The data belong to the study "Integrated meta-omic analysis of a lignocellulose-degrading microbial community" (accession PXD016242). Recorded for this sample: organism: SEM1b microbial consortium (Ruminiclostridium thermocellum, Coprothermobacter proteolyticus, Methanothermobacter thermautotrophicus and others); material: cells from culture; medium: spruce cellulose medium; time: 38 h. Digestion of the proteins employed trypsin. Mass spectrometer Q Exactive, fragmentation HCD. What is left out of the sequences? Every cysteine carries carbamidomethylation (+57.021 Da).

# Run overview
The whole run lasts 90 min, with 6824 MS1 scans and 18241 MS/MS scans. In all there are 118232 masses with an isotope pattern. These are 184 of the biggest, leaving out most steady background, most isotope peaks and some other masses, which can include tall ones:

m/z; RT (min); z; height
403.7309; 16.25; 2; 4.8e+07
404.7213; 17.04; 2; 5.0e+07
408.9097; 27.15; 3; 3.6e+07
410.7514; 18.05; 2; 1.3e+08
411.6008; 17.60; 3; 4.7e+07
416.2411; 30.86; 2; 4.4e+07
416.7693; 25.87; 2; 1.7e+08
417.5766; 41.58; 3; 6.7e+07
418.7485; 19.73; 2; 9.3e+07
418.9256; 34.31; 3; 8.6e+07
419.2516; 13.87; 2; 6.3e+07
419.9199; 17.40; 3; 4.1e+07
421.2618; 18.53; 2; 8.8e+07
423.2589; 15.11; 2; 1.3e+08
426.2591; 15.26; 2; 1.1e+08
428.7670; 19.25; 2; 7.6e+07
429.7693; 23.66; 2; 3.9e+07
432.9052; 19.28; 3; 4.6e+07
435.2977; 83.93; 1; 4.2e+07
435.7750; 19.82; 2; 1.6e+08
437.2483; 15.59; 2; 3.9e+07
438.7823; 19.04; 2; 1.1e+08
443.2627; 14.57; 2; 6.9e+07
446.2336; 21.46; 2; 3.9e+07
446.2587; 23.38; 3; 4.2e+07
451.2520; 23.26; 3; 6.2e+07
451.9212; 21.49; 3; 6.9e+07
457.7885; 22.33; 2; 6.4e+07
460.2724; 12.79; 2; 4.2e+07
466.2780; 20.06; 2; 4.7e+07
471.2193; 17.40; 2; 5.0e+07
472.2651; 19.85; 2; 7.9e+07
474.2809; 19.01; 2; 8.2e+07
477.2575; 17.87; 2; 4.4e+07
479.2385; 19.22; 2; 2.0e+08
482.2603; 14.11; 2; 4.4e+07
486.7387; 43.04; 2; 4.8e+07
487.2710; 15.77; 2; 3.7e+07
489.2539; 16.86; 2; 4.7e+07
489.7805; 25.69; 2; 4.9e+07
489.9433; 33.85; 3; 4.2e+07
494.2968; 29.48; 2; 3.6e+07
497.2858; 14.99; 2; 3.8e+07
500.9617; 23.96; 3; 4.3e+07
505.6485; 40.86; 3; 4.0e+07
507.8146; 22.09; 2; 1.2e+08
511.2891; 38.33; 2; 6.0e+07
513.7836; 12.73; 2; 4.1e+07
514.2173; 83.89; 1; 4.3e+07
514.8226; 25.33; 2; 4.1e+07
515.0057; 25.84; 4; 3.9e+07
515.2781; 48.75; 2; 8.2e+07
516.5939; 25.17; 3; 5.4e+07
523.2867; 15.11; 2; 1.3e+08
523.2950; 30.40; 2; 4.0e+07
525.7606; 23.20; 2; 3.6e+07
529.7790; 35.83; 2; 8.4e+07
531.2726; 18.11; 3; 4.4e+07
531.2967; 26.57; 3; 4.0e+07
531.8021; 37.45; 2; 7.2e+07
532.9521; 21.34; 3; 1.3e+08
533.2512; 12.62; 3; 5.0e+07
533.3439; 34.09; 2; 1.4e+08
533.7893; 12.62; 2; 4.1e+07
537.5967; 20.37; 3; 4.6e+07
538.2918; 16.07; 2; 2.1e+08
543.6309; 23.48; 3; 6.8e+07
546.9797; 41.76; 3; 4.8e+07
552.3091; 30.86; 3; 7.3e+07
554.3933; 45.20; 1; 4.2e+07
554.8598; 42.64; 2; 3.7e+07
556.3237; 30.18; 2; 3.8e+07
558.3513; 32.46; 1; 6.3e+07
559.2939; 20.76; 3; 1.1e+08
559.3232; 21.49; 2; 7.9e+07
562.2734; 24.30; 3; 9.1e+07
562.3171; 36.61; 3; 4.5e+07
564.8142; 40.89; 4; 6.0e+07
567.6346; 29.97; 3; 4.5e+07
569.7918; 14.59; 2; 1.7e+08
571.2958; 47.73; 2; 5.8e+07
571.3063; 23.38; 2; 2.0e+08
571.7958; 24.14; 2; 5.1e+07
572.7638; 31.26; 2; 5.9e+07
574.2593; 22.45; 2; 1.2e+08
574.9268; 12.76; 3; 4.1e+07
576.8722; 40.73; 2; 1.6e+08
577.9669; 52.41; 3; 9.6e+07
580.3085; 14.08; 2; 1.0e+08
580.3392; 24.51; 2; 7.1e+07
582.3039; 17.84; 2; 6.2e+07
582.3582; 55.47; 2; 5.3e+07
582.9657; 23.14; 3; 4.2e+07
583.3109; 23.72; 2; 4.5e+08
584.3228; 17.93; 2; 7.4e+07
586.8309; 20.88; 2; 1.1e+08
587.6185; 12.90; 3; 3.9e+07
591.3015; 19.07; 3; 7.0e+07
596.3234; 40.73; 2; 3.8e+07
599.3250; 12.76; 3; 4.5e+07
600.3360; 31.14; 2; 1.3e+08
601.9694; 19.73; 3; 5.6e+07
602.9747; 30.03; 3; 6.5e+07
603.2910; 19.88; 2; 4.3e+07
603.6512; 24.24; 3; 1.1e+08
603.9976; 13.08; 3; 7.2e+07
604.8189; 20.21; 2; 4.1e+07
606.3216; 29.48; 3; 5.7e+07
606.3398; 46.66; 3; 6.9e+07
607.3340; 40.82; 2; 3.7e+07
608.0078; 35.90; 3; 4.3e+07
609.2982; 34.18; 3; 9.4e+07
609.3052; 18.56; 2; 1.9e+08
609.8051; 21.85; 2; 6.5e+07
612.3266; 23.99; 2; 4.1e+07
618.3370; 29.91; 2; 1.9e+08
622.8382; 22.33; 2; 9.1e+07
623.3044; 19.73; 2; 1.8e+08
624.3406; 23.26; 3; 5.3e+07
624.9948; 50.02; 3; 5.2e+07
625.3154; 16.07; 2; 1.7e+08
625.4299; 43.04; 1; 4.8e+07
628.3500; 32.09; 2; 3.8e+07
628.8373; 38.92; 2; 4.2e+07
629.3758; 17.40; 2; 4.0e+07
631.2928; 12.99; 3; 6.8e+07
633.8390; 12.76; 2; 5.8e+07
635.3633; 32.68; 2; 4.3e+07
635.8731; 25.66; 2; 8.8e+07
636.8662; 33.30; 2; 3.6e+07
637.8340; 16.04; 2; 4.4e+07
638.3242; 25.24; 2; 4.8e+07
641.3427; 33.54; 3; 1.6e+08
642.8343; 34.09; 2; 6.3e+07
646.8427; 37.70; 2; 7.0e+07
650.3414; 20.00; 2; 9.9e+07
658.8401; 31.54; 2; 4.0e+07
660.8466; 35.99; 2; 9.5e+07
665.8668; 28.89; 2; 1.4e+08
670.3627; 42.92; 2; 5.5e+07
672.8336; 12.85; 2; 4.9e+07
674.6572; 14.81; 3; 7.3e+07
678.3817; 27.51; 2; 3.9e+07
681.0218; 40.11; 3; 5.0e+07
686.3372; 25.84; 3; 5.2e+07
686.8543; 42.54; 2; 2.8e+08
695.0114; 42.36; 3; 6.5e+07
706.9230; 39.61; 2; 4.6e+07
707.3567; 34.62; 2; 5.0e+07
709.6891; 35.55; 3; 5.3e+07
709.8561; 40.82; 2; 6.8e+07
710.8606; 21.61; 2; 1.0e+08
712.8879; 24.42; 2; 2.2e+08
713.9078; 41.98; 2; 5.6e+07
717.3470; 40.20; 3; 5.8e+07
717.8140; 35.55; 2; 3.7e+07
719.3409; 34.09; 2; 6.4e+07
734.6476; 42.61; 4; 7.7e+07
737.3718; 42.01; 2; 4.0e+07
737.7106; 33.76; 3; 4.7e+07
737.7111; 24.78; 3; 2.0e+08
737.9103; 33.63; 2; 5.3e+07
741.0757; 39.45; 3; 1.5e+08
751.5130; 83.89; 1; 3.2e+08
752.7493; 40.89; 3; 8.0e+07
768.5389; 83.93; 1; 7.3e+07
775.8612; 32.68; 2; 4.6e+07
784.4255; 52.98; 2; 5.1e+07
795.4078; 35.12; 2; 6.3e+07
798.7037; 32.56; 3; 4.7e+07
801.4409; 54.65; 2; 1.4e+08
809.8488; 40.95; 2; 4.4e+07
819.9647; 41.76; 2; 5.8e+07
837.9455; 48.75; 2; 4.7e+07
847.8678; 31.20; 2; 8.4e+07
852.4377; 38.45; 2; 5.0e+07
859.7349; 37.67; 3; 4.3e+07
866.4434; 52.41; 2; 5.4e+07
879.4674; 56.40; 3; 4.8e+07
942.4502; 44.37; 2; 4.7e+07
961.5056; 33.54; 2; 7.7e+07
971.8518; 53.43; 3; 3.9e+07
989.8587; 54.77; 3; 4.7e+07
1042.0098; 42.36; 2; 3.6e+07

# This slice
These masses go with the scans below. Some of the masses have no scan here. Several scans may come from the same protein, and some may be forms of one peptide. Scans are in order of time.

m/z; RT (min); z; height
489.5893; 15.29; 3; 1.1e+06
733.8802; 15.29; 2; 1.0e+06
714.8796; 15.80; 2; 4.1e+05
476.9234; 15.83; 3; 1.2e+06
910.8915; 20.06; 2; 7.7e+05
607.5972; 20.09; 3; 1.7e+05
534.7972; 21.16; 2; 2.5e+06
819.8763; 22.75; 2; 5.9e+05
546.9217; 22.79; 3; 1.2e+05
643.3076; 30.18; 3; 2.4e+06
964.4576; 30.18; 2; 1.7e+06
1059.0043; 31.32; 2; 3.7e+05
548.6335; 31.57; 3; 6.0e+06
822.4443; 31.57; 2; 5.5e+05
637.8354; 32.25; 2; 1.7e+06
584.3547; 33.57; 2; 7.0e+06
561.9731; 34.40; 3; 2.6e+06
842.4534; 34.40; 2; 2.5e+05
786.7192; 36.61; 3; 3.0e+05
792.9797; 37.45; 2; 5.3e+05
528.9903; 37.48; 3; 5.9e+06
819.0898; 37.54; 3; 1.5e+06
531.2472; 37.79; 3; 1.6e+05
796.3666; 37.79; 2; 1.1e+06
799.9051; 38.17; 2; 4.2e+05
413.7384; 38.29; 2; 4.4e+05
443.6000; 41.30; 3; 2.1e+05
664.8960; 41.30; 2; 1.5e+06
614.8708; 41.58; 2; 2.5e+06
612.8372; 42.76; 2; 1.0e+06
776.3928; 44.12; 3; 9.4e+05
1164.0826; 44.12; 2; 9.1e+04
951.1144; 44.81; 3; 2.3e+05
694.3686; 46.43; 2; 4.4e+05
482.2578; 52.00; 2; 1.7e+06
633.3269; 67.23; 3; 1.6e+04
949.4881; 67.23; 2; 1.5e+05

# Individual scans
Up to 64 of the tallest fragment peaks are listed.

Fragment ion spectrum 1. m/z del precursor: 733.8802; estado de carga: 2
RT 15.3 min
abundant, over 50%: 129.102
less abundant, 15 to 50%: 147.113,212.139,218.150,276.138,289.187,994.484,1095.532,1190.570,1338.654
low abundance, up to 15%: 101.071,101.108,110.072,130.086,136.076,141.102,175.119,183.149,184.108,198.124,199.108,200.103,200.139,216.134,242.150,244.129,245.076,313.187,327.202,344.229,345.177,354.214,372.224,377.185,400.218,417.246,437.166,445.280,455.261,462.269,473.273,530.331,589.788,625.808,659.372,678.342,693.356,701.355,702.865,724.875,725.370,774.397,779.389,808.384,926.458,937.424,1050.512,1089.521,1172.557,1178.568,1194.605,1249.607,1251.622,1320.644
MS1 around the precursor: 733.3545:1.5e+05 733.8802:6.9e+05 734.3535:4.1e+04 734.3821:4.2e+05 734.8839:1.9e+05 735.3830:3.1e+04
Fragment assignments: y1 +K (147.113), y2 +A (218.150), y3 +A (289.187), y4 +Q (417.246), y5 +L (530.331), y6 +E (659.372), y7 +D (774.397), y9 +GY (994.484), y10 +T (1095.532), y11 +V (1194.605), y12 +G (1251.622), y13 +S (1338.654), b2 +KS (216.134), b4 +GV (372.224), b5 +T (473.273), b7 +GY (693.356), b8 +D (808.384), b9 +E (937.424), b10 +L (1050.512), b11 +Q (1178.568), b11++ (589.788), b12 +A (1249.607), b13 +A (1320.644), y1-H2O (129.102), y1-NH3 (130.086), y2-H2O (200.139), y4-NH3 (400.218), b2-H2O (198.124), b2-NH3 (199.108), b4-H2O (354.214), b5-H2O (455.261), a1 (101.108), a4 (344.229), a5 (445.280), precursor-H2O++ (724.875), precursor-NH3++ (725.370), int QA (200.103), int LQ (242.150), int SGV (244.129), int DE (245.076), int LQA (313.187), int SGVT (345.177), int TGYD (437.166), imm Q (101.071), imm Y (136.076)
Best candidate: KSGVTGYDELQAAK
How sure: 99%

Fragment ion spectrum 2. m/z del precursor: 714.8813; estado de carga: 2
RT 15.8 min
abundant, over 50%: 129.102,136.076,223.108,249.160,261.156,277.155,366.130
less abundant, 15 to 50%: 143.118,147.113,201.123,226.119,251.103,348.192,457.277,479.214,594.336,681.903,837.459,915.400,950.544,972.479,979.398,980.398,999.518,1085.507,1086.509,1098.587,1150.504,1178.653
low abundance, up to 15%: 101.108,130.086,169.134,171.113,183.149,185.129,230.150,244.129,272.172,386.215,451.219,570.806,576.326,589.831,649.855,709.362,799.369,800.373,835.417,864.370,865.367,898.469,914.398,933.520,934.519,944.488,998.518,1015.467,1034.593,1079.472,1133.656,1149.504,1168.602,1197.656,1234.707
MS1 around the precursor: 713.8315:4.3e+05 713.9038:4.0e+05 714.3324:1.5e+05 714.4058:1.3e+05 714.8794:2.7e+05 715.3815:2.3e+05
Fragment assignments: y1 +K (147.113), y2 +N (261.156), y4 +PV (457.277), y5 +H (594.336), y6 +D (709.362), y7 +K (837.459), y8 +L (950.544), y10 +DI (1178.653), y10++ (589.831), b2 +SY (251.103), b3 +D (366.130), b4 +I (479.214), b7 +LKD (835.417), b8 +H (972.479), b10 +PV (1168.602), y1-H2O (129.102), y1-NH3 (130.086), y2-NH3 (244.129), y8-NH3 (933.520), a2 (223.108), a4 (451.219), a8 (944.488), imm K (101.108), imm Y (136.076)
Best candidate: SYDILKDHPVNK
How sure: 99%

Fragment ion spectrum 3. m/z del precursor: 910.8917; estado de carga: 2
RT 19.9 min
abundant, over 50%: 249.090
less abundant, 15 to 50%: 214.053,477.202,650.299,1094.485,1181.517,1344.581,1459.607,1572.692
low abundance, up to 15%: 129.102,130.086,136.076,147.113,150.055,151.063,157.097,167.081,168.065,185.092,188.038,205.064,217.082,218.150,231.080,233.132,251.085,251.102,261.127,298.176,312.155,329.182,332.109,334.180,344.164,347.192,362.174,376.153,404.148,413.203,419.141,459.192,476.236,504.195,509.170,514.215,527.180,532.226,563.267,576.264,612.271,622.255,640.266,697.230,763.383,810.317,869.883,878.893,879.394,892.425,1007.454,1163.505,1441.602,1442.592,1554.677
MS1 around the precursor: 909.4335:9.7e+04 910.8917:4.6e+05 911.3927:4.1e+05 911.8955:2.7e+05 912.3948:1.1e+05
Fragment assignments: y1 +K (147.113), y2 +A (218.150), y3 +E (347.192), y4 +E (476.236), y5 +S (563.267), y6 +S (650.299), y7 +I (763.383), y8 +E (892.425), y9 +D (1007.454), y10 +S (1094.485), y11 +S (1181.517), y12 +Y (1344.581), y13 +D (1459.607), y14 +I (1572.692), b2 +TM[Oxidation] (249.090), b3 +I (362.174), b4 +D (477.202), b5 +Y (640.266), y1-H2O (129.102), y1-NH3 (130.086), y3-H2O (329.182), y11-H2O (1163.505), y13-H2O (1441.602), y13-NH3 (1442.592), y14-H2O (1554.677), b2-CH4SO (185.092), b2-H2O (231.080), b3-CH4SO (298.176), b3-H2O (344.164), b4-CH4SO (413.203), b4-H2O (459.192), b5-CH4SO (576.264), b5-H2O (622.255), a3 (334.180), a5 (612.271), precursor-CH4SO++ (878.893), int SE (217.082), int M[Oxidation]I-CO (233.132), int YS (251.102), int M[Oxidation]I (261.127), int SDE (332.109), int M[Oxidation]ID (376.153), int SSDE (419.141), imm Y (136.076), precursor-CH4SO++ isotope (879.394)
Best candidate: TM[Oxidation]IDYSSDEISSEEAK
How sure: 99%

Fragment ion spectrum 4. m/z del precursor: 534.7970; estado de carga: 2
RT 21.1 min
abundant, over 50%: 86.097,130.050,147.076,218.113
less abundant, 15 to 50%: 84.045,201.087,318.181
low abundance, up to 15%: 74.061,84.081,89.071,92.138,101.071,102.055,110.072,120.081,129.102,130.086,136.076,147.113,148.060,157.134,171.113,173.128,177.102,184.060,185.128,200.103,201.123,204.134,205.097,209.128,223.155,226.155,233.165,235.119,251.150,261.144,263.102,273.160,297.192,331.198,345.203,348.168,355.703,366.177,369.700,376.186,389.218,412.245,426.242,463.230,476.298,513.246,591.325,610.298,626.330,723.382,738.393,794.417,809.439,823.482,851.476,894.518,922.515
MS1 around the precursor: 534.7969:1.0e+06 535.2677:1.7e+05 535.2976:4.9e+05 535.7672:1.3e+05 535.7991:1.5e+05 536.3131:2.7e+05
Fragment assignments: y1 +Q (147.076), y2 +A (218.113), y3 +L (331.198), b2 +KP (226.155), b4 +HI (476.298), b5 +D (591.325), b6 +F (738.393), b6++ (369.700), b7 +L (851.476), b7++ (426.242), b8 +A (922.515), y1-NH3 (130.050), y2-H2O (200.103), y2-NH3 (201.087), b2-NH3 (209.128), b3-H2O (345.203), a7 (823.482), a8 (894.518), int LA-CO (157.134), int LA (185.128), int HI-CO (223.155), int PH (235.119), int HI (251.150), int DF (263.102), int HID (366.177), int IDF (376.186), int PHID (463.230), int HIDF (513.246), int PHIDF (610.298), int PHIDFL (723.382), imm Q-NH3 (84.045), imm K-NH3 (84.081), imm L/I (86.097), imm Q (101.071), imm H (110.072), imm F (120.081)
Best candidate: KPHIDFLAQ
How sure: 99%

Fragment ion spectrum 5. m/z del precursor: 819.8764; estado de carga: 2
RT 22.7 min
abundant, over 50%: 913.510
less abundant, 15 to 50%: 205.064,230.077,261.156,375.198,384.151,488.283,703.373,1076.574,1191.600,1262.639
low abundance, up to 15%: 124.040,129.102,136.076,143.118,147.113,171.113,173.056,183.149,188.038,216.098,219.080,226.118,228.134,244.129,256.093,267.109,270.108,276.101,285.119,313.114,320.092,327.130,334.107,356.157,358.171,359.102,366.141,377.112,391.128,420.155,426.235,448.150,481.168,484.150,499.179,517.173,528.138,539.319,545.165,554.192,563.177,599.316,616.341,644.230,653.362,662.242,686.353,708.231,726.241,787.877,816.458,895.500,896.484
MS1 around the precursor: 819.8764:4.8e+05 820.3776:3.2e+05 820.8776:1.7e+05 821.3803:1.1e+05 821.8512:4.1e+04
Fragment assignments: y1 +K (147.113), y2 +N (261.156), y3 +N (375.198), y4 +L (488.283), y5 +Q (616.341), y6 +S (703.373), y7 +I (816.458), y8 +P (913.510), y9 +Y (1076.574), y10 +D (1191.600), y11 +A (1262.639), b2 +GD (173.056), b3 +G (230.077), b4 +M[Oxidation] (377.112), b5 +A (448.150), b6 +D (563.177), b7 +Y (726.241), y1-H2O (129.102), y2-NH3 (244.129), y3-NH3 (358.171), y5-NH3 (599.316), y6-NH3 (686.353), y8-H2O (895.500), y8-NH3 (896.484), b4-CH4SO (313.114), b4-H2O (359.102), b5-CH4SO (384.151), b6-CH4SO (499.179), b6-H2O (545.165), b7-CH4SO (662.242), b7-H2O (708.231), a5 (420.155), precursor-CH4SO++ (787.877), int GM[Oxidation] (205.064), int SQ (216.098), int M[Oxidation]A (219.080), int LN (228.134), int GM[Oxidation]A (276.101), int DGM[Oxidation] (320.092), int M[Oxidation]AD (334.107), int DGM[Oxidation]A (391.128), int PISQ (426.235), int PISQL (539.319), int PISQLN (653.362), imm Y (136.076)
Best candidate: GDGM[Oxidation]ADYPISQLNNK
How sure: 99%

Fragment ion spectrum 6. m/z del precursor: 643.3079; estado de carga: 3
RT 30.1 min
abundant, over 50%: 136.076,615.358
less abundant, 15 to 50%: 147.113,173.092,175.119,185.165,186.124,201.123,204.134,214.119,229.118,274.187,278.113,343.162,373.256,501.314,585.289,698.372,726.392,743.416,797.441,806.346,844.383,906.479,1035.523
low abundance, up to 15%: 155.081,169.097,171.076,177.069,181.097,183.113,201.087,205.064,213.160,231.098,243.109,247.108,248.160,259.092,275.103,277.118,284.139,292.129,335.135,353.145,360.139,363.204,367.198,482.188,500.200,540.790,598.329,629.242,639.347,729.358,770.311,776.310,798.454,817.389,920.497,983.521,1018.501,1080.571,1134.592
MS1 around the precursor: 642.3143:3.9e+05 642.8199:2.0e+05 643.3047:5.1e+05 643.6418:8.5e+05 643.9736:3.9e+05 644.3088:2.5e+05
Fragment assignments: y1 +K (147.113), y2 +G (204.134), y3 +Y (367.198), y6 +TNF (729.358), y7 +D (844.383), b2 +NV (214.119), b3 +E (343.162), a2 (186.124), imm Y (136.076)
Best candidate: NVEVEGATGNIDTNFYGK
How sure: 90%

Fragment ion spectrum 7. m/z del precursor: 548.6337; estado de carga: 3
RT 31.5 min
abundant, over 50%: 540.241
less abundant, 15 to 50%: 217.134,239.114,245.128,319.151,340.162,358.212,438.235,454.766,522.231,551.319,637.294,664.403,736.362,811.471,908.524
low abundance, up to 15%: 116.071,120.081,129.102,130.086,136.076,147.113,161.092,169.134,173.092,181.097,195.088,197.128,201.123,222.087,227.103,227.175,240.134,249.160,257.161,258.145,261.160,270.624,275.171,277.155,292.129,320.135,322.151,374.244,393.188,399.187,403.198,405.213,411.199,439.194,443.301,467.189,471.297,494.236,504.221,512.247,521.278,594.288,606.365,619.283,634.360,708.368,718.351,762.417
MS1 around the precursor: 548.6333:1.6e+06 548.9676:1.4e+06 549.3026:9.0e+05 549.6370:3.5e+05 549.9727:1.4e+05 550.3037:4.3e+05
Fragment assignments: y1 +K (147.113), y2 +Q (275.171), y3 +Y (438.235), y4 +L (551.319), y5 +L (664.403), y6 +F (811.471), y7 +P (908.524), y7++ (454.766), b2 +TH (239.114), b3 +T (340.162), b4 +A (411.199), b5 +E (540.241), b5++ (270.624), b6 +P (637.294), b6++ (319.151), b7 +V (736.362), y1-H2O (129.102), y1-NH3 (130.086), y2-H2O (257.161), y2-NH3 (258.145), b3-H2O (322.151), b4-H2O (393.188), b5-H2O (522.231), b6-H2O (619.283), b7-H2O (718.351), a5 (512.247), a7 (708.368), int PV-CO (169.134), int TA (173.092), int PV (197.128), int PF-CO (217.134), int EP (227.103), int LL (227.175), int PF (245.128), int LY-CO (249.160), int FL (261.160), int LY (277.155), int YQ (292.129), int PFL (358.212), int FLL (374.244), int TAEP (399.187), int LYQ (405.213), int HTAE (439.194), int PFLL (471.297), int PFLLY (634.360), int PFLLYQ (762.417), imm F (120.081), imm Y (136.076)
Best candidate: THTAEPVPFLLYQK
How sure: 99%

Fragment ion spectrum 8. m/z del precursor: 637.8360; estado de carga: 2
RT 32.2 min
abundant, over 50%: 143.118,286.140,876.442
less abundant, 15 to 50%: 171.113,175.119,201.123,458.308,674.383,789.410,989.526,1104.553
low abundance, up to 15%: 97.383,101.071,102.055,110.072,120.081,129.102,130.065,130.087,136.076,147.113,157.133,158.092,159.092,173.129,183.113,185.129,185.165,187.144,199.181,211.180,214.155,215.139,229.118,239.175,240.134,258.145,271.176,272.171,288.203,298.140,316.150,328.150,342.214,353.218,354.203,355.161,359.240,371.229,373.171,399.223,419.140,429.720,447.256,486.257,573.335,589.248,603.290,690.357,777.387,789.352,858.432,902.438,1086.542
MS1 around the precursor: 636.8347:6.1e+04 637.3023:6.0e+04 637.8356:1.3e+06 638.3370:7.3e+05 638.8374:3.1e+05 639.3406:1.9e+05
Fragment assignments: y1 +R (175.119), y2 +I (288.203), y3 +A (359.240), y4 +V (458.308), y5 +D (573.335), y6 +T (674.383), y7 +D (789.410), y8 +S (876.442), y9 +L (989.526), y10 +D (1104.553), b2 +GI (171.113), b3 +D (286.140), b4 +L (399.223), b5 +S (486.257), y1-NH3 (158.092), y2-NH3 (271.176), y3-NH3 (342.214), y8-H2O (858.432), y8-H2O++ (429.720), y10-H2O (1086.542), a2 (143.118), a3 (258.145), a4 (371.229), int AI-CO (157.133), int LS-CO (173.129), int LS-H2O (183.113), int AI (185.129), int LS (201.123), int ID (229.118), int DLS-H2O (298.140), int DLS (316.150), int SDTD (419.140)
Best candidate: GIDLSDTDVAIR
How sure: 99%

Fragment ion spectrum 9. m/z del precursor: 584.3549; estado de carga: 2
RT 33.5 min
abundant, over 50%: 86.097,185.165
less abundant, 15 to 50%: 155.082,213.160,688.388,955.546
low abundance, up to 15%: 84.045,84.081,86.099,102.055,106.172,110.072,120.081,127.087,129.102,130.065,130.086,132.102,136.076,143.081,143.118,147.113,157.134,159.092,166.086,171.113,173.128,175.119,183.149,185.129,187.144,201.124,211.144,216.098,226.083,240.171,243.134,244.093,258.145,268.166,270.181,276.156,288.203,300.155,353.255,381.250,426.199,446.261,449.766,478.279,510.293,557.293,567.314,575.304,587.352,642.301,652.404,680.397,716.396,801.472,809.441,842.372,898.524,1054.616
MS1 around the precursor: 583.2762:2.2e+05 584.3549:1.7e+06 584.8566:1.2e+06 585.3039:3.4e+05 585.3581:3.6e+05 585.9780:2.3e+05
Fragment assignments: y1 +K (147.113), y2 +E (276.156), y4 +GL (446.261), y5 +E (575.304), y6 +I (688.388), y7 +I (801.472), y8 +P (898.524), y8++ (449.766), y9 +G (955.546), y9++ (478.279), y10 +V (1054.616), b2 +IV (213.160), b3 +G (270.181), y1-H2O (129.102), y1-NH3 (130.086), y2-H2O (258.145), y5-H2O (557.293), a2 (185.165), int GP-CO (127.087), int GL-CO (143.118), int GP (155.082), int GL (171.113), int PI-CO (183.149), int PI (211.144), int IE (243.134), int GPI (268.166), int IEG (300.155), int GPII (381.250), int PIIEG (510.293), imm E-H2O (84.045), imm K-NH3 (84.081), imm L/I (86.097), imm E (102.055)
Best candidate: IVGPIIEGLEK
How sure: 99%

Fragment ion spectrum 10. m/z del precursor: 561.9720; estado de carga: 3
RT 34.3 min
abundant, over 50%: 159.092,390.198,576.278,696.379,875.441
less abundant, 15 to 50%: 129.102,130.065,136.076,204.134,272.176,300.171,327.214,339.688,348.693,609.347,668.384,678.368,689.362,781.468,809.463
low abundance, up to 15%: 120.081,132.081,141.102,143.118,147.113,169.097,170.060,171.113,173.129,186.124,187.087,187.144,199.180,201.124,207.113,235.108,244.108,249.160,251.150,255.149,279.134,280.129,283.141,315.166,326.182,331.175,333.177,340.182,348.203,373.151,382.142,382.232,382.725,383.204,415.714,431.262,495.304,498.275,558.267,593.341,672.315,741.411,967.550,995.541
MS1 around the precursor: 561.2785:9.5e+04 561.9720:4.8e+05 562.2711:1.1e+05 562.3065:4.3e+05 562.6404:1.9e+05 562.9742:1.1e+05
Fragment assignments: y1 +K (147.113), y2 +G (204.134), y3 +E (333.177), y4 +G (390.198), y5 +W (576.278), y6 +L (689.362), y7 +W (875.441), b2 +GL (171.113), b3 +R (327.214), b5 +PA (495.304), b6 +N (609.347), b7 +S (696.379), b7++ (348.693), b8 +I (809.463), b9 +W (995.541), b9++ (498.275), y1-H2O (129.102), y2-H2O (186.124), y3-H2O (315.166), y5-H2O (558.267), y5-NH3++ (280.129), b7-H2O (678.368), b7-H2O++ (339.688), b7-NH3++ (340.182), a2 (143.118), a7 (668.384), a8 (781.468), a9 (967.550), int PA-CO (141.102), int PA (169.097), int SI-CO (173.129), int SI (201.124), int WG (244.108), int IW-CO (272.176), int PAN (283.141), int IW (300.171), int WGE (373.151), imm W (159.092)
Best candidate: GLRPANSIWLWGEGK
How sure: 99%

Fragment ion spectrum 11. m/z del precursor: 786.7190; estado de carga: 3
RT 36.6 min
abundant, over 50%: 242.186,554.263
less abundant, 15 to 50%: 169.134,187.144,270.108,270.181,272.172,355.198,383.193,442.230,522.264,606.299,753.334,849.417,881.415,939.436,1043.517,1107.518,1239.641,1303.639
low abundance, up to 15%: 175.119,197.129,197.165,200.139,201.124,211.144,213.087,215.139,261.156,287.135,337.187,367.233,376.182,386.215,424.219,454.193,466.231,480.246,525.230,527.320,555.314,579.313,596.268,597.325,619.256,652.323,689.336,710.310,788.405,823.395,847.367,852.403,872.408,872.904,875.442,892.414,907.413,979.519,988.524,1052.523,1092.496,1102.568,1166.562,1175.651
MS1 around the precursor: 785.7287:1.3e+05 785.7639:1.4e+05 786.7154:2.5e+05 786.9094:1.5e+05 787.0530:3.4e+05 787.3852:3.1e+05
Fragment assignments: y1 +R (175.119), y2 +P (272.172), y3 +N (386.215), y5 +GY (606.299), y6 +M[Oxidation] (753.334), y7 +V (852.403), y8 +S (939.436), y9 +L (1052.523), y10 +N (1166.562), y17++ (881.415), b2 +TI (215.139), b6 (597.325), y6-CH4SO (689.336), y7-CH4SO (788.405), y8-CH4SO (875.442), y9-CH4SO (988.524), y10-CH4SO (1102.568), y17-CH4SO++ (849.417), y17-H2O++ (872.408), y17-NH3++ (872.904), b2-H2O (197.129), b5-H2O (466.231), b6-H2O (579.313), a2 (187.144), int PDG (270.108), int IPDG (383.193), int PPGSD (454.193), int PDGIP (480.246), int PPGSDA (525.230)
Best candidate: TIPDGIPPGSDAANLSVM[Oxidation]GYNPR
How sure: 99%

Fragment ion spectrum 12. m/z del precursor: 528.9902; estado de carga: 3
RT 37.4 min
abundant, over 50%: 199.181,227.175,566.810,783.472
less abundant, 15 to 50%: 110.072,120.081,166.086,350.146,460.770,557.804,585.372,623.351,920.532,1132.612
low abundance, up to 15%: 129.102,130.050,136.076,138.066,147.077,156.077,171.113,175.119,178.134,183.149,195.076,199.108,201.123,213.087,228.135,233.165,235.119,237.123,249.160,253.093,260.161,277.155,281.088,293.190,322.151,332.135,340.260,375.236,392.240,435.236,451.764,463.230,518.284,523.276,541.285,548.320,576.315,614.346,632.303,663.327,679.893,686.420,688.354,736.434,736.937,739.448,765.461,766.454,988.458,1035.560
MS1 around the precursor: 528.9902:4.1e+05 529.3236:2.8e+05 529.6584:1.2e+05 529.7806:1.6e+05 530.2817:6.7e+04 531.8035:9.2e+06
Fragment assignments: y1 +R (175.119), y3 +SL (375.236), y5 +PL (585.372), y5++ (293.190), y6 +T (686.420), y7 +P (783.472), y7++ (392.240), y8 +H (920.532), y8++ (460.770), y9 +D (1035.560), y9++ (518.284), y10 +P (1132.612), y10++ (566.810), y11++ +L (623.351), y12++ +I (679.893), y13++ +L (736.434), b2 +IL (227.175), b3 +I (340.260), y7-H2O (765.461), y7-NH3 (766.454), y8-H2O++ (451.764), y10-H2O++ (557.804), y11-H2O++ (614.346), a2 (199.181), int PT-CO (171.113), int PT (199.108), int LS (201.123), int PD (213.087), int HP (235.119), int DH (253.093), int PDH (350.146), int LPDH (463.230), imm H (110.072), y13++ isotope (736.937)
Best candidate: ILILPDHPTPLSLR
How sure: 99%

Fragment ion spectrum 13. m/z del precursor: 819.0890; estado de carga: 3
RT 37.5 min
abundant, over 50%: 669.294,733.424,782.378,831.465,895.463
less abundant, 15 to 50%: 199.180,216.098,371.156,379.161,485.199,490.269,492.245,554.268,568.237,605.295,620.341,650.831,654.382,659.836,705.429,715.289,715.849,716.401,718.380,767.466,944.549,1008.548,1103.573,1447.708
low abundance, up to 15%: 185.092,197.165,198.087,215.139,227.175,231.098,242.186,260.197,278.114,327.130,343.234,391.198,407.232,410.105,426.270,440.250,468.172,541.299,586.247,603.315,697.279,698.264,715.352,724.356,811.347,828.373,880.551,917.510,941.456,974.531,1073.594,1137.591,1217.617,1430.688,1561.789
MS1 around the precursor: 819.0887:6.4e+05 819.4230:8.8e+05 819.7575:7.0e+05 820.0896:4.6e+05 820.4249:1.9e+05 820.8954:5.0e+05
Fragment assignments: y2 +IK (260.197), y3 +M[Oxidation] (407.232), y4 +M[Oxidation] (554.268), y5 +D (669.294), y6 +L (782.378), y7 +L (895.463), y8 +I (1008.548), y9 +E (1137.591), b2 +KI (242.186), b3 +T (343.234), b5 +NY (620.341), b6 +L (733.424), b8 +PS (917.510), b9 +G (974.531), b10 +E (1103.573), b11 +N (1217.617), b12++ +T (659.836), b13 +E (1447.708), b13++ (724.356), y4-CH4SO (490.269), y5-CH4SO (605.295), y6-CH4SO (718.380), y7-CH4SO (831.465), y8-CH4SO (944.549), y9-CH4SO (1073.594), y14-CH4SO (1561.789), b4-NH3 (440.250), b5-NH3 (603.315), b6-NH3 (716.401), b12-H2O++ (650.831), b13-NH3 (1430.688), b13-H2O++ (715.352), b13-NH3++ (715.849), a6 (705.429), int PS (185.092), int TN-H2O (198.087), int IL-CO (199.180), int IT (215.139), int TN (216.098), int IL (227.175), int TE (231.098), int NY (278.114), int PSGE (371.156), int TNY (379.161), int NYL (391.198), int DM[Oxidation]M[Oxidation] (410.105), int PSGEN (485.199), int ITNY (492.245), int PSGENT (586.247)
Best candidate: KITNYLPSGENTEILLDM[Oxidation]M[Oxidation]IK
How sure: 99%

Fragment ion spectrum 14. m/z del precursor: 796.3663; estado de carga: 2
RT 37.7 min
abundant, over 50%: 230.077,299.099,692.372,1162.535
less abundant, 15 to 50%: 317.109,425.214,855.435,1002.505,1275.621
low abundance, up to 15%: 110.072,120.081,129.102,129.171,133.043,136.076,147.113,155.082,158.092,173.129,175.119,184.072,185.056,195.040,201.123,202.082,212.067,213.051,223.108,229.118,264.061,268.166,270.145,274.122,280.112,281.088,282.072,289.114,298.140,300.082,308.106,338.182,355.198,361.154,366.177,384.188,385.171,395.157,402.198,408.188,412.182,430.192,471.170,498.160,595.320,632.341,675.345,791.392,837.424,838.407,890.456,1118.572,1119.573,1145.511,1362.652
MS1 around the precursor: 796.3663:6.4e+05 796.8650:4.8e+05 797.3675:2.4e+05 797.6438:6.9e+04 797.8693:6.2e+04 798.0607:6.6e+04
Fragment assignments: y1 +R (175.119), y2 +Y (338.182), y3 +S (425.214), y5 +GI (595.320), y6 +P (692.372), y7 +Y (855.435), y8 +F (1002.505), y9 +C (1162.535), y10 +I (1275.621), y11 +S (1362.652), b2 +ND (230.077), b3 +S (317.109), b4 +I (430.192), y1-NH3 (158.092), y3-NH3 (408.188), y6-NH3 (675.345), y7-H2O (837.424), y7-NH3 (838.407), y9-NH3 (1145.511), b2-H2O (212.067), b2-NH3 (213.051), b3-H2O (299.099), b3-NH3 (300.082), b4-H2O (412.182), a2 (202.082), a3 (289.114), a4 (402.198), int PG (155.082), int SI-CO (173.129), int SI (201.123), int PGI (268.166), int IC (274.122), int CF-CO (280.112), int CF (308.106), int PGIS (355.198), int SIC (361.154), int CFY (471.170), imm F (120.081), imm C(cam) (133.043), imm Y (136.076)
Best candidate: NDSICFYPGISYR
How sure: 99%

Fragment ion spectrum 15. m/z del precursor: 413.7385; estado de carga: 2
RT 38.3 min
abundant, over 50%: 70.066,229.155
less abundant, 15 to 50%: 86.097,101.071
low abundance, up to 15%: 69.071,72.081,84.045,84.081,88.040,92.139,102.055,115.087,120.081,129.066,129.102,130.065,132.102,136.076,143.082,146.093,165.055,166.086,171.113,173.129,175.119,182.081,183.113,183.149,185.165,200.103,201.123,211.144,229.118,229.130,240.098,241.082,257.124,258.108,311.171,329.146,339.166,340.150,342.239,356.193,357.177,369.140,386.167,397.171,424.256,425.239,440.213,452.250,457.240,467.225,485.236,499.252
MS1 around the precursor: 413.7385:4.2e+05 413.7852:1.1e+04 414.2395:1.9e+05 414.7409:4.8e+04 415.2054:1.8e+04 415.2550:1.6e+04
Fragment assignments: nothing assigned
Best candidate: no reliable match

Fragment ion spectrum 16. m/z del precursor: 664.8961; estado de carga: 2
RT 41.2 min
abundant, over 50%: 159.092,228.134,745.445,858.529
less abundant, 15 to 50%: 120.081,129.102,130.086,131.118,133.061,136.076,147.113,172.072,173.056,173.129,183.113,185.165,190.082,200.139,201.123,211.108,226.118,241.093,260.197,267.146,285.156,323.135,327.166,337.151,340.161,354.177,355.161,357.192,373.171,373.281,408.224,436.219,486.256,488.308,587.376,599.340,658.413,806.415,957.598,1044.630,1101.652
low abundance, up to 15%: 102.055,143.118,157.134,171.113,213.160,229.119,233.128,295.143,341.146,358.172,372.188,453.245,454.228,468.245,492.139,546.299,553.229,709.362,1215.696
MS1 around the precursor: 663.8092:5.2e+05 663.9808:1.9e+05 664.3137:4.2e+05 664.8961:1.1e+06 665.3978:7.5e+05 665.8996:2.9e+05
Fragment assignments: y1 +K (147.113), y2 +I (260.197), y3 +L (373.281), y4 +D (488.308), y5 +V (587.376), y6 +A (658.413), y7 +S (745.445), y8 +I (858.529), y9 +V (957.598), y10 +S (1044.630), y11 +G (1101.652), y12 +N (1215.696), b2 +LN (228.134), b3 +G (285.156), b4 +S (372.188), y1-H2O (129.102), y1-NH3 (130.086), y12-H2O++ (599.340), b2-NH3 (211.108), b3-H2O (267.146), b4-H2O (354.177), b4-NH3 (355.161), b5-H2O (453.245), b5-NH3 (454.228), a2 (200.139), int AV-CO (143.118), int AV (171.113), int NG (172.072), int IS-CO (173.129), int IS-H2O (183.113), int VI-CO (185.165), int IS (201.123), int VI (213.160), int DL (229.119), int NGSV (358.172), int SAVD (373.171)
Best candidate: LNGSVISAVDLIK
How sure: 99%

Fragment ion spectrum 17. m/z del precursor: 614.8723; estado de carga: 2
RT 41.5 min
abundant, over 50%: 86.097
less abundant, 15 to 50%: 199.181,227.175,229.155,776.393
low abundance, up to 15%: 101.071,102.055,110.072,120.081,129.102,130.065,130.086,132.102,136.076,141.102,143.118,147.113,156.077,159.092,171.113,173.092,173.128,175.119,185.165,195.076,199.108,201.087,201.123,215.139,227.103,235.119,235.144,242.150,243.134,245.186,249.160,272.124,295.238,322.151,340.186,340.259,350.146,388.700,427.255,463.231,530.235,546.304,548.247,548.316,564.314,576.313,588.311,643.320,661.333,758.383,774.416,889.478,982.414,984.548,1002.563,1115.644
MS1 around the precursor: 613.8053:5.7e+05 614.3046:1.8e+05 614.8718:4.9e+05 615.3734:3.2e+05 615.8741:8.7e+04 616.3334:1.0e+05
Relative to scan 12, the neutral mass is about 356.22 Da lighter. Shared peaks include scan 12's b2 and b3. Shifted by that mass, divided by the ion's charge: that scan's y5 to 229.155 (y2 here), y7 to 427.255 (y4 here), y8 to 564.314 (y5 here), y10 to 776.393 (y7 here), y10++ to 388.700 (y7++ here).
Fragment assignments: y1 +L (132.102), y2 +P (229.155), y4 +PT (427.255), y5 +H (564.314), y7 +PD (776.393), y7++ (388.700), y8 +L (889.478), y9 +I (1002.563), y10 +L (1115.644), b2 +IL (227.175), b3 +I (340.259), y5-H2O (546.304), y6-H2O (661.333), y7-H2O (758.383), y9-H2O (984.548), a2 (199.181), int PT-CO (171.113), int PT (199.108), int HP (235.119), int PDH (350.146), int LPDH (463.231), int PDHPT (548.247), imm L/I (86.097), imm H (110.072)
Best candidate: ILILPDHPTPL
How sure: 99%

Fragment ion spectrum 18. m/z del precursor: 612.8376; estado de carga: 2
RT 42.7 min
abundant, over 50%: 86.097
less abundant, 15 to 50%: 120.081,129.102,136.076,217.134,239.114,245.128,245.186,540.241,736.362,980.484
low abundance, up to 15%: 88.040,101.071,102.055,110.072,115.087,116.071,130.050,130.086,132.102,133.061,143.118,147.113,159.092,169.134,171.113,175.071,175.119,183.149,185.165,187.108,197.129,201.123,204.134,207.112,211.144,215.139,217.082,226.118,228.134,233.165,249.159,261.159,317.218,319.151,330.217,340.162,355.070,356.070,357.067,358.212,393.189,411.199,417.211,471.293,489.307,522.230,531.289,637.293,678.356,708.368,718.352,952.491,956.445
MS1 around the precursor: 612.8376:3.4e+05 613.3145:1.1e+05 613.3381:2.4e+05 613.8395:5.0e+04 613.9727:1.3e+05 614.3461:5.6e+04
Compared with scan 7, the neutral mass is about 419.22 Da lighter. Recurring here: that scan's b2, b3, b4, b5, b6, b6++ and b7. Shifted by that mass: that scan's y4 to 132.102 (y1 here), y5 to 245.186 (y2 here), y7 to 489.307 (y4 here).
Fragment assignments: y1 +L (132.102), y2 +L (245.186), y4 +PF (489.307), b2 +TH (239.114), b3 +T (340.162), b4 +A (411.199), b5 +E (540.241), b6 +P (637.293), b6++ (319.151), b7 +V (736.362), b8++ +P (417.211), b9 +F (980.484), y4-H2O (471.293), b4-H2O (393.189), b5-H2O (522.230), b7-H2O (718.352), a7 (708.368), a9 (952.491), int PV-CO (169.134), int PV (197.129), int PF-CO (217.134), int FL-CO (233.165), int PF (245.128), int FL (261.159), int PFL (358.212), imm L/I (86.097), imm E (102.055), imm H (110.072), imm F (120.081)
Best candidate: THTAEPVPFLL
How sure: 99%

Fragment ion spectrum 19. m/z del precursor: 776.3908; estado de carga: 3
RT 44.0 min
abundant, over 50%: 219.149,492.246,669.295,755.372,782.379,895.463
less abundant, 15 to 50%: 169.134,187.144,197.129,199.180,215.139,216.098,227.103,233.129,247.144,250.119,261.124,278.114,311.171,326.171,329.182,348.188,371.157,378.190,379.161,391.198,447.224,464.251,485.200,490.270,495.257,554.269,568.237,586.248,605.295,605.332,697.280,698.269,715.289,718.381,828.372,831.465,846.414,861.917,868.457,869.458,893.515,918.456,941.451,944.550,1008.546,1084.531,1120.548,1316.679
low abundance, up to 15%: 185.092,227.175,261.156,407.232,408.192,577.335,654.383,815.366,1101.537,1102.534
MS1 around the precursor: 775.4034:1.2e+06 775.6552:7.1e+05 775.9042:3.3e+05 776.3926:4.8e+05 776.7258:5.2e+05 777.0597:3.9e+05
Compared with scan 13, this peptide measures about 128.09 Da lighter. Shared peaks include scan 13's y3, y4, y5, y6, y7 and y8. Moved by the same mass: that scan's b3 to 215.139 (b2 here), b5 to 492.246 (b4 here), b6 to 605.332 (b5 here).
Fragment assignments: y3 +M[Oxidation]IK (407.232), y4 +M[Oxidation] (554.269), y5 +D (669.295), y6 +L (782.379), y7 +L (895.463), y8 +I (1008.546), y15++ (861.917), y16++ +L (918.456), b2 +IT (215.139), b3 +N (329.182), b4 +Y (492.246), b5 +L (605.332), y4-CH4SO (490.270), y5-CH4SO (605.295), y6-CH4SO (718.381), y7-CH4SO (831.465), y8-CH4SO (944.550), b2-H2O (197.129), b3-H2O (311.171), a2 (187.144), a4 (464.251), a5 (577.335), int PSGE (371.157), int TNY (379.161), int NYL (391.198), int PSGEN (485.200), int PSGENT (586.248)
Best candidate: ITNYLPSGENTEILLDM[Oxidation]M[Oxidation]IK
How sure: 99%
Likely also present: FVYLDHAATTPVKPEVLEAM[Oxidation]LPYFSNK, 4+, precursor 774.90. Ions: b2 (247.144), y2 (261.156), y3 (348.188), y4 (495.257), y6 (755.372), b7 (846.414), y7 (868.457)

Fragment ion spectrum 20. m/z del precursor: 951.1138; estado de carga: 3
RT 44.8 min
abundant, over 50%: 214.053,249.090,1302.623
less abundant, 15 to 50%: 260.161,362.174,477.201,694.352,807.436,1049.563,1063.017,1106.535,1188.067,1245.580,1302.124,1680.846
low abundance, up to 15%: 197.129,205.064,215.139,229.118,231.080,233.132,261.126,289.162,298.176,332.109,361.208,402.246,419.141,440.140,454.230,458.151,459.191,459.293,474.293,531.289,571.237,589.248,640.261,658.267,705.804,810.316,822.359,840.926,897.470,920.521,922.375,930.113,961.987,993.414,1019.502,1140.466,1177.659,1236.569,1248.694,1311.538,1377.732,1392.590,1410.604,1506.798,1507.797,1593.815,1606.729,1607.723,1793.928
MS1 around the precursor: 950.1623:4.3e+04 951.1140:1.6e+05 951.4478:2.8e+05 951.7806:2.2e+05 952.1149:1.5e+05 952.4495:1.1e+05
Relative to scan 3, the neutral mass is about 1030.55 Da heavier. Shared peaks include scan 3's b2, b3, b4 and b5. Shifted by that mass: that scan's y1 to 1177.659 (y9 here), y2 to 1248.694 (y10 here), y3 to 1377.732 (y11 here), y5 to 1593.815 (y13 here), y6 to 1680.846 (y14 here).
Fragment assignments: y2 +NR (289.162), y3 +I (402.246), y4 +E (531.289), y5 +Y (694.352), y6 +I (807.436), y7 +L (920.521), y8 +E (1049.563), y9 +K (1177.659), y10 +A (1248.694), y11 +E (1377.732), y13 +SE (1593.815), y14 +S (1680.846), y14++ (840.926), y15 +I (1793.928), y15++ (897.470), y16++ +E (961.987), y17++ +D (1019.502), y18++ +S (1063.017), y19++ +S (1106.535), y20++ +Y (1188.067), y21++ +D (1245.580), y22++ +I (1302.124), b2 +TM[Oxidation] (249.090), b3 +I (362.174), b4 +D (477.201), b5 +Y (640.261), y21-H2O++ (1236.569), b2-H2O (231.080), b3-CH4SO (298.176), b4-H2O (459.191), int ID (229.118), int M[Oxidation]I-CO (233.132), int M[Oxidation]I (261.126), int SDE (332.109), int SSDE (419.141), y22++ isotope (1302.623)
Best candidate: TM[Oxidation]IDYSSDEISSEEAKELIYEINR
How sure: 99%

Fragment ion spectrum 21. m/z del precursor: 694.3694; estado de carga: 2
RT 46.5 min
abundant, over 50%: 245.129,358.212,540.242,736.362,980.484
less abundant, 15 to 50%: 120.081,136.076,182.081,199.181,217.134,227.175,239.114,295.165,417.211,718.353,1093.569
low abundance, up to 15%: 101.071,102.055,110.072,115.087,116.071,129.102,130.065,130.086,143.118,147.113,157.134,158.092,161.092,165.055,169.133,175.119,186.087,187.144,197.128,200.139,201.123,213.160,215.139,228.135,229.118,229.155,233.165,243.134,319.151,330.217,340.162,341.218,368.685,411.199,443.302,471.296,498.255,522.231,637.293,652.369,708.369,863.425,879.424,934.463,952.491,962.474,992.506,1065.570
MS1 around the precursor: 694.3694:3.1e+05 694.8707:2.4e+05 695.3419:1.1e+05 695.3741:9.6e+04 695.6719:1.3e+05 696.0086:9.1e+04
Against scan 18, this peptide measures about 163.06 Da heavier. The peaks in common include scan 18's b3, b4, b5, b6, b6++, b7, b8++ and b9. Shifted by that mass: scan 18's y1 to 295.165 (y2 here), y4 to 652.369 (y5 here).
Fragment assignments: y1 +Y (182.081), y2 +L (295.165), y5 +PFL (652.369), b2 +TH (239.114), b3 +T (340.162), b4 +A (411.199), b5 +E (540.242), b6 +P (637.293), b6++ (319.151), b7 +V (736.362), b7++ (368.685), b8++ +P (417.211), b9 +F (980.484), b10 +L (1093.569), b5-H2O (522.231), b7-H2O (718.353), b9-H2O (962.474), a7 (708.369), a9 (952.491), a10 (1065.570), int PV-CO (169.133), int PV (197.128), int LL-CO (199.181), int PF-CO (217.134), int LL (227.175), int PF (245.129), int PFL (358.212), int PFLL (471.296), imm E (102.055), imm H (110.072), imm F (120.081), imm Y (136.076)
Best candidate: THTAEPVPFLLY
How sure: 99%

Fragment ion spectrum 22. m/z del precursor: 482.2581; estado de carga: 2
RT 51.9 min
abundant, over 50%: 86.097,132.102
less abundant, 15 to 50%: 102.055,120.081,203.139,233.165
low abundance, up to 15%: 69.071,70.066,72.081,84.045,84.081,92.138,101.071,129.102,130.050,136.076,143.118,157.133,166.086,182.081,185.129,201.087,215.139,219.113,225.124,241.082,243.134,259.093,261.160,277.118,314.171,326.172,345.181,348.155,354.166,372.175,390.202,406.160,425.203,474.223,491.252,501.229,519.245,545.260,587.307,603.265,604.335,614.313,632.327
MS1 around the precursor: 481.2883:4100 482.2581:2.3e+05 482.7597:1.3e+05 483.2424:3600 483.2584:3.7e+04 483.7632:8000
Fragment assignments: nothing assigned
Best candidate: no confident match

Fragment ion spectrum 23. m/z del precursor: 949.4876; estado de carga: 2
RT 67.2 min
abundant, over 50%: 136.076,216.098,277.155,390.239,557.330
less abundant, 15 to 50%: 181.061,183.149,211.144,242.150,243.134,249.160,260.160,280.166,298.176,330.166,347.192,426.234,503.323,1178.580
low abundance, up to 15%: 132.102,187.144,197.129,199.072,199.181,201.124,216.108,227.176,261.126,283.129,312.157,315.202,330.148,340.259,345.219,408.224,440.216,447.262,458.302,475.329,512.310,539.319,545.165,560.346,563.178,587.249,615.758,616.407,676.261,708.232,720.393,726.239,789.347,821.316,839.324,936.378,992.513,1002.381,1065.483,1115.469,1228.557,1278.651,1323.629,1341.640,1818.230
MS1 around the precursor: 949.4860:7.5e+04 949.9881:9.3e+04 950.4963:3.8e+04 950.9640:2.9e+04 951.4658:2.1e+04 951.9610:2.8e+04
Fragment assignments: y1 +L (132.102), y2 +Q (260.160), y3 +S (347.192), y5 +PI (557.330), y6 +Y (720.393), b2 +YI (277.155), b3 +L (390.239), b4 +I (503.323), b5 +L (616.407), b9 (992.513), b11 +AD (1178.580), b12 +Y (1341.640), y2-H2O (242.150), y2-NH3 (243.134), y3-NH3 (330.166), y5-H2O (539.319), b12-H2O (1323.629), a2 (249.160), a4 (475.329), int PI-CO (183.149), int IL-CO (199.181), int IS (201.124), int PI (211.144), int SQ (216.098), int IL (227.176), int YP (261.126), int PIS-H2O (280.166), int PIS (298.176), int ILI (340.259), int PISQ (426.234), imm Y (136.076)
Best candidate: YILILGDGM[Oxidation]ADYPISQL
How sure: 99%

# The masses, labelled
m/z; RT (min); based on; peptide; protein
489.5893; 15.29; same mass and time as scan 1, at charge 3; KSGVTGYDELQAAK; Proposed homoserine kinase (A3DEZ5)
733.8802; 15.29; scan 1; KSGVTGYDELQAAK; Proposed homoserine kinase (A3DEZ5)
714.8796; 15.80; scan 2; SYDILKDHPVNK; Proposed homoserine kinase (A3DEZ5)
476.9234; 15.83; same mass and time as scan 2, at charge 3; SYDILKDHPVNK; Proposed homoserine kinase (A3DEZ5)
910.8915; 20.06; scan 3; TM[Oxidation]IDYSSDEISSEEAK; Proposed homoserine kinase (A3DEZ5)
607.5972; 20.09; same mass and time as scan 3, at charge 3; TM[Oxidation]IDYSSDEISSEEAK; Proposed homoserine kinase (A3DEZ5)
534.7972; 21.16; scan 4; KPHIDFLAQ; Proposed homoserine kinase (A3DEZ5)
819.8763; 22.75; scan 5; GDGM[Oxidation]ADYPISQLNNK; Proposed homoserine kinase (A3DEZ5)
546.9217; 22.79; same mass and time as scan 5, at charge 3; GDGM[Oxidation]ADYPISQLNNK; Proposed homoserine kinase (A3DEZ5)
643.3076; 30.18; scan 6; NVEVEGATGNIDTNFYGK; Proposed homoserine kinase (A3DEZ5)
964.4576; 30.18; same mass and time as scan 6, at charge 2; NVEVEGATGNIDTNFYGK; Proposed homoserine kinase (A3DEZ5)
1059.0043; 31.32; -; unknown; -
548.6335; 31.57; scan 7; THTAEPVPFLLYQK; Proposed homoserine kinase (A3DEZ5)
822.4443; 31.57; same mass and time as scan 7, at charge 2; THTAEPVPFLLYQK; Proposed homoserine kinase (A3DEZ5)
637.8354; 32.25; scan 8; GIDLSDTDVAIR; Proposed homoserine kinase (A3DEZ5)
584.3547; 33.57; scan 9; IVGPIIEGLEK; Proposed homoserine kinase (A3DEZ5)
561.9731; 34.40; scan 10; GLRPANSIWLWGEGK; Proposed homoserine kinase (A3DEZ5)
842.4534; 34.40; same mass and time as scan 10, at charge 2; GLRPANSIWLWGEGK; Proposed homoserine kinase (A3DEZ5)
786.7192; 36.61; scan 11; TIPDGIPPGSDAANLSVM[Oxidation]GYNPR; Proposed homoserine kinase (A3DEZ5)
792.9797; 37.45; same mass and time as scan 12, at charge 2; ILILPDHPTPLSLR; Proposed homoserine kinase (A3DEZ5)
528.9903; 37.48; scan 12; ILILPDHPTPLSLR; Proposed homoserine kinase (A3DEZ5)
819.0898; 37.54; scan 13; KITNYLPSGENTEILLDM[Oxidation]M[Oxidation]IK; Proposed homoserine kinase (A3DEZ5)
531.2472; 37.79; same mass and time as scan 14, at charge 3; NDSICFYPGISYR; Proposed homoserine kinase (A3DEZ5)
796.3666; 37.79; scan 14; NDSICFYPGISYR; Proposed homoserine kinase (A3DEZ5)
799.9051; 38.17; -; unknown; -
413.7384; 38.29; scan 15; unknown; -
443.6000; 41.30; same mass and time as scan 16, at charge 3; LNGSVISAVDLIK; Proposed homoserine kinase (A3DEZ5)
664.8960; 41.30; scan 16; LNGSVISAVDLIK; Proposed homoserine kinase (A3DEZ5)
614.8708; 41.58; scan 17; ILILPDHPTPL; Proposed homoserine kinase (A3DEZ5)
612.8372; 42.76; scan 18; THTAEPVPFLL; Proposed homoserine kinase (A3DEZ5)
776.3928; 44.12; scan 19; ITNYLPSGENTEILLDM[Oxidation]M[Oxidation]IK; Proposed homoserine kinase (A3DEZ5)
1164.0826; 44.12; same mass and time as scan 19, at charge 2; ITNYLPSGENTEILLDM[Oxidation]M[Oxidation]IK; Proposed homoserine kinase (A3DEZ5)
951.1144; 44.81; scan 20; TM[Oxidation]IDYSSDEISSEEAKELIYEINR; Proposed homoserine kinase (A3DEZ5)
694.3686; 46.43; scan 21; THTAEPVPFLLY; Proposed homoserine kinase (A3DEZ5)
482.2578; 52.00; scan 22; unknown; -
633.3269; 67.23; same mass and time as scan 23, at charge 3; YILILGDGM[Oxidation]ADYPISQL; Proposed homoserine kinase (A3DEZ5)
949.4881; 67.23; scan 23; YILILGDGM[Oxidation]ADYPISQL; Proposed homoserine kinase (A3DEZ5)

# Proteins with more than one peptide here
- Scans 1, 2, 3, 4, 5, 6, 7, 8, 9, 10, 11, 12, 13, 14, 16, 17, 18, 19, 20, 21 and 23: 21 peptides of Proposed homoserine kinase (Cthe_1292, A3DEZ5, Acetivibrio thermocellus). These scans cover residues 3-22, 30-38, 47-69, 84-95, 111-134, 138-150, 174-206, 212-226, 239-251, 261-278, 323-333, 339-366 and 371-384 of its 402 residues.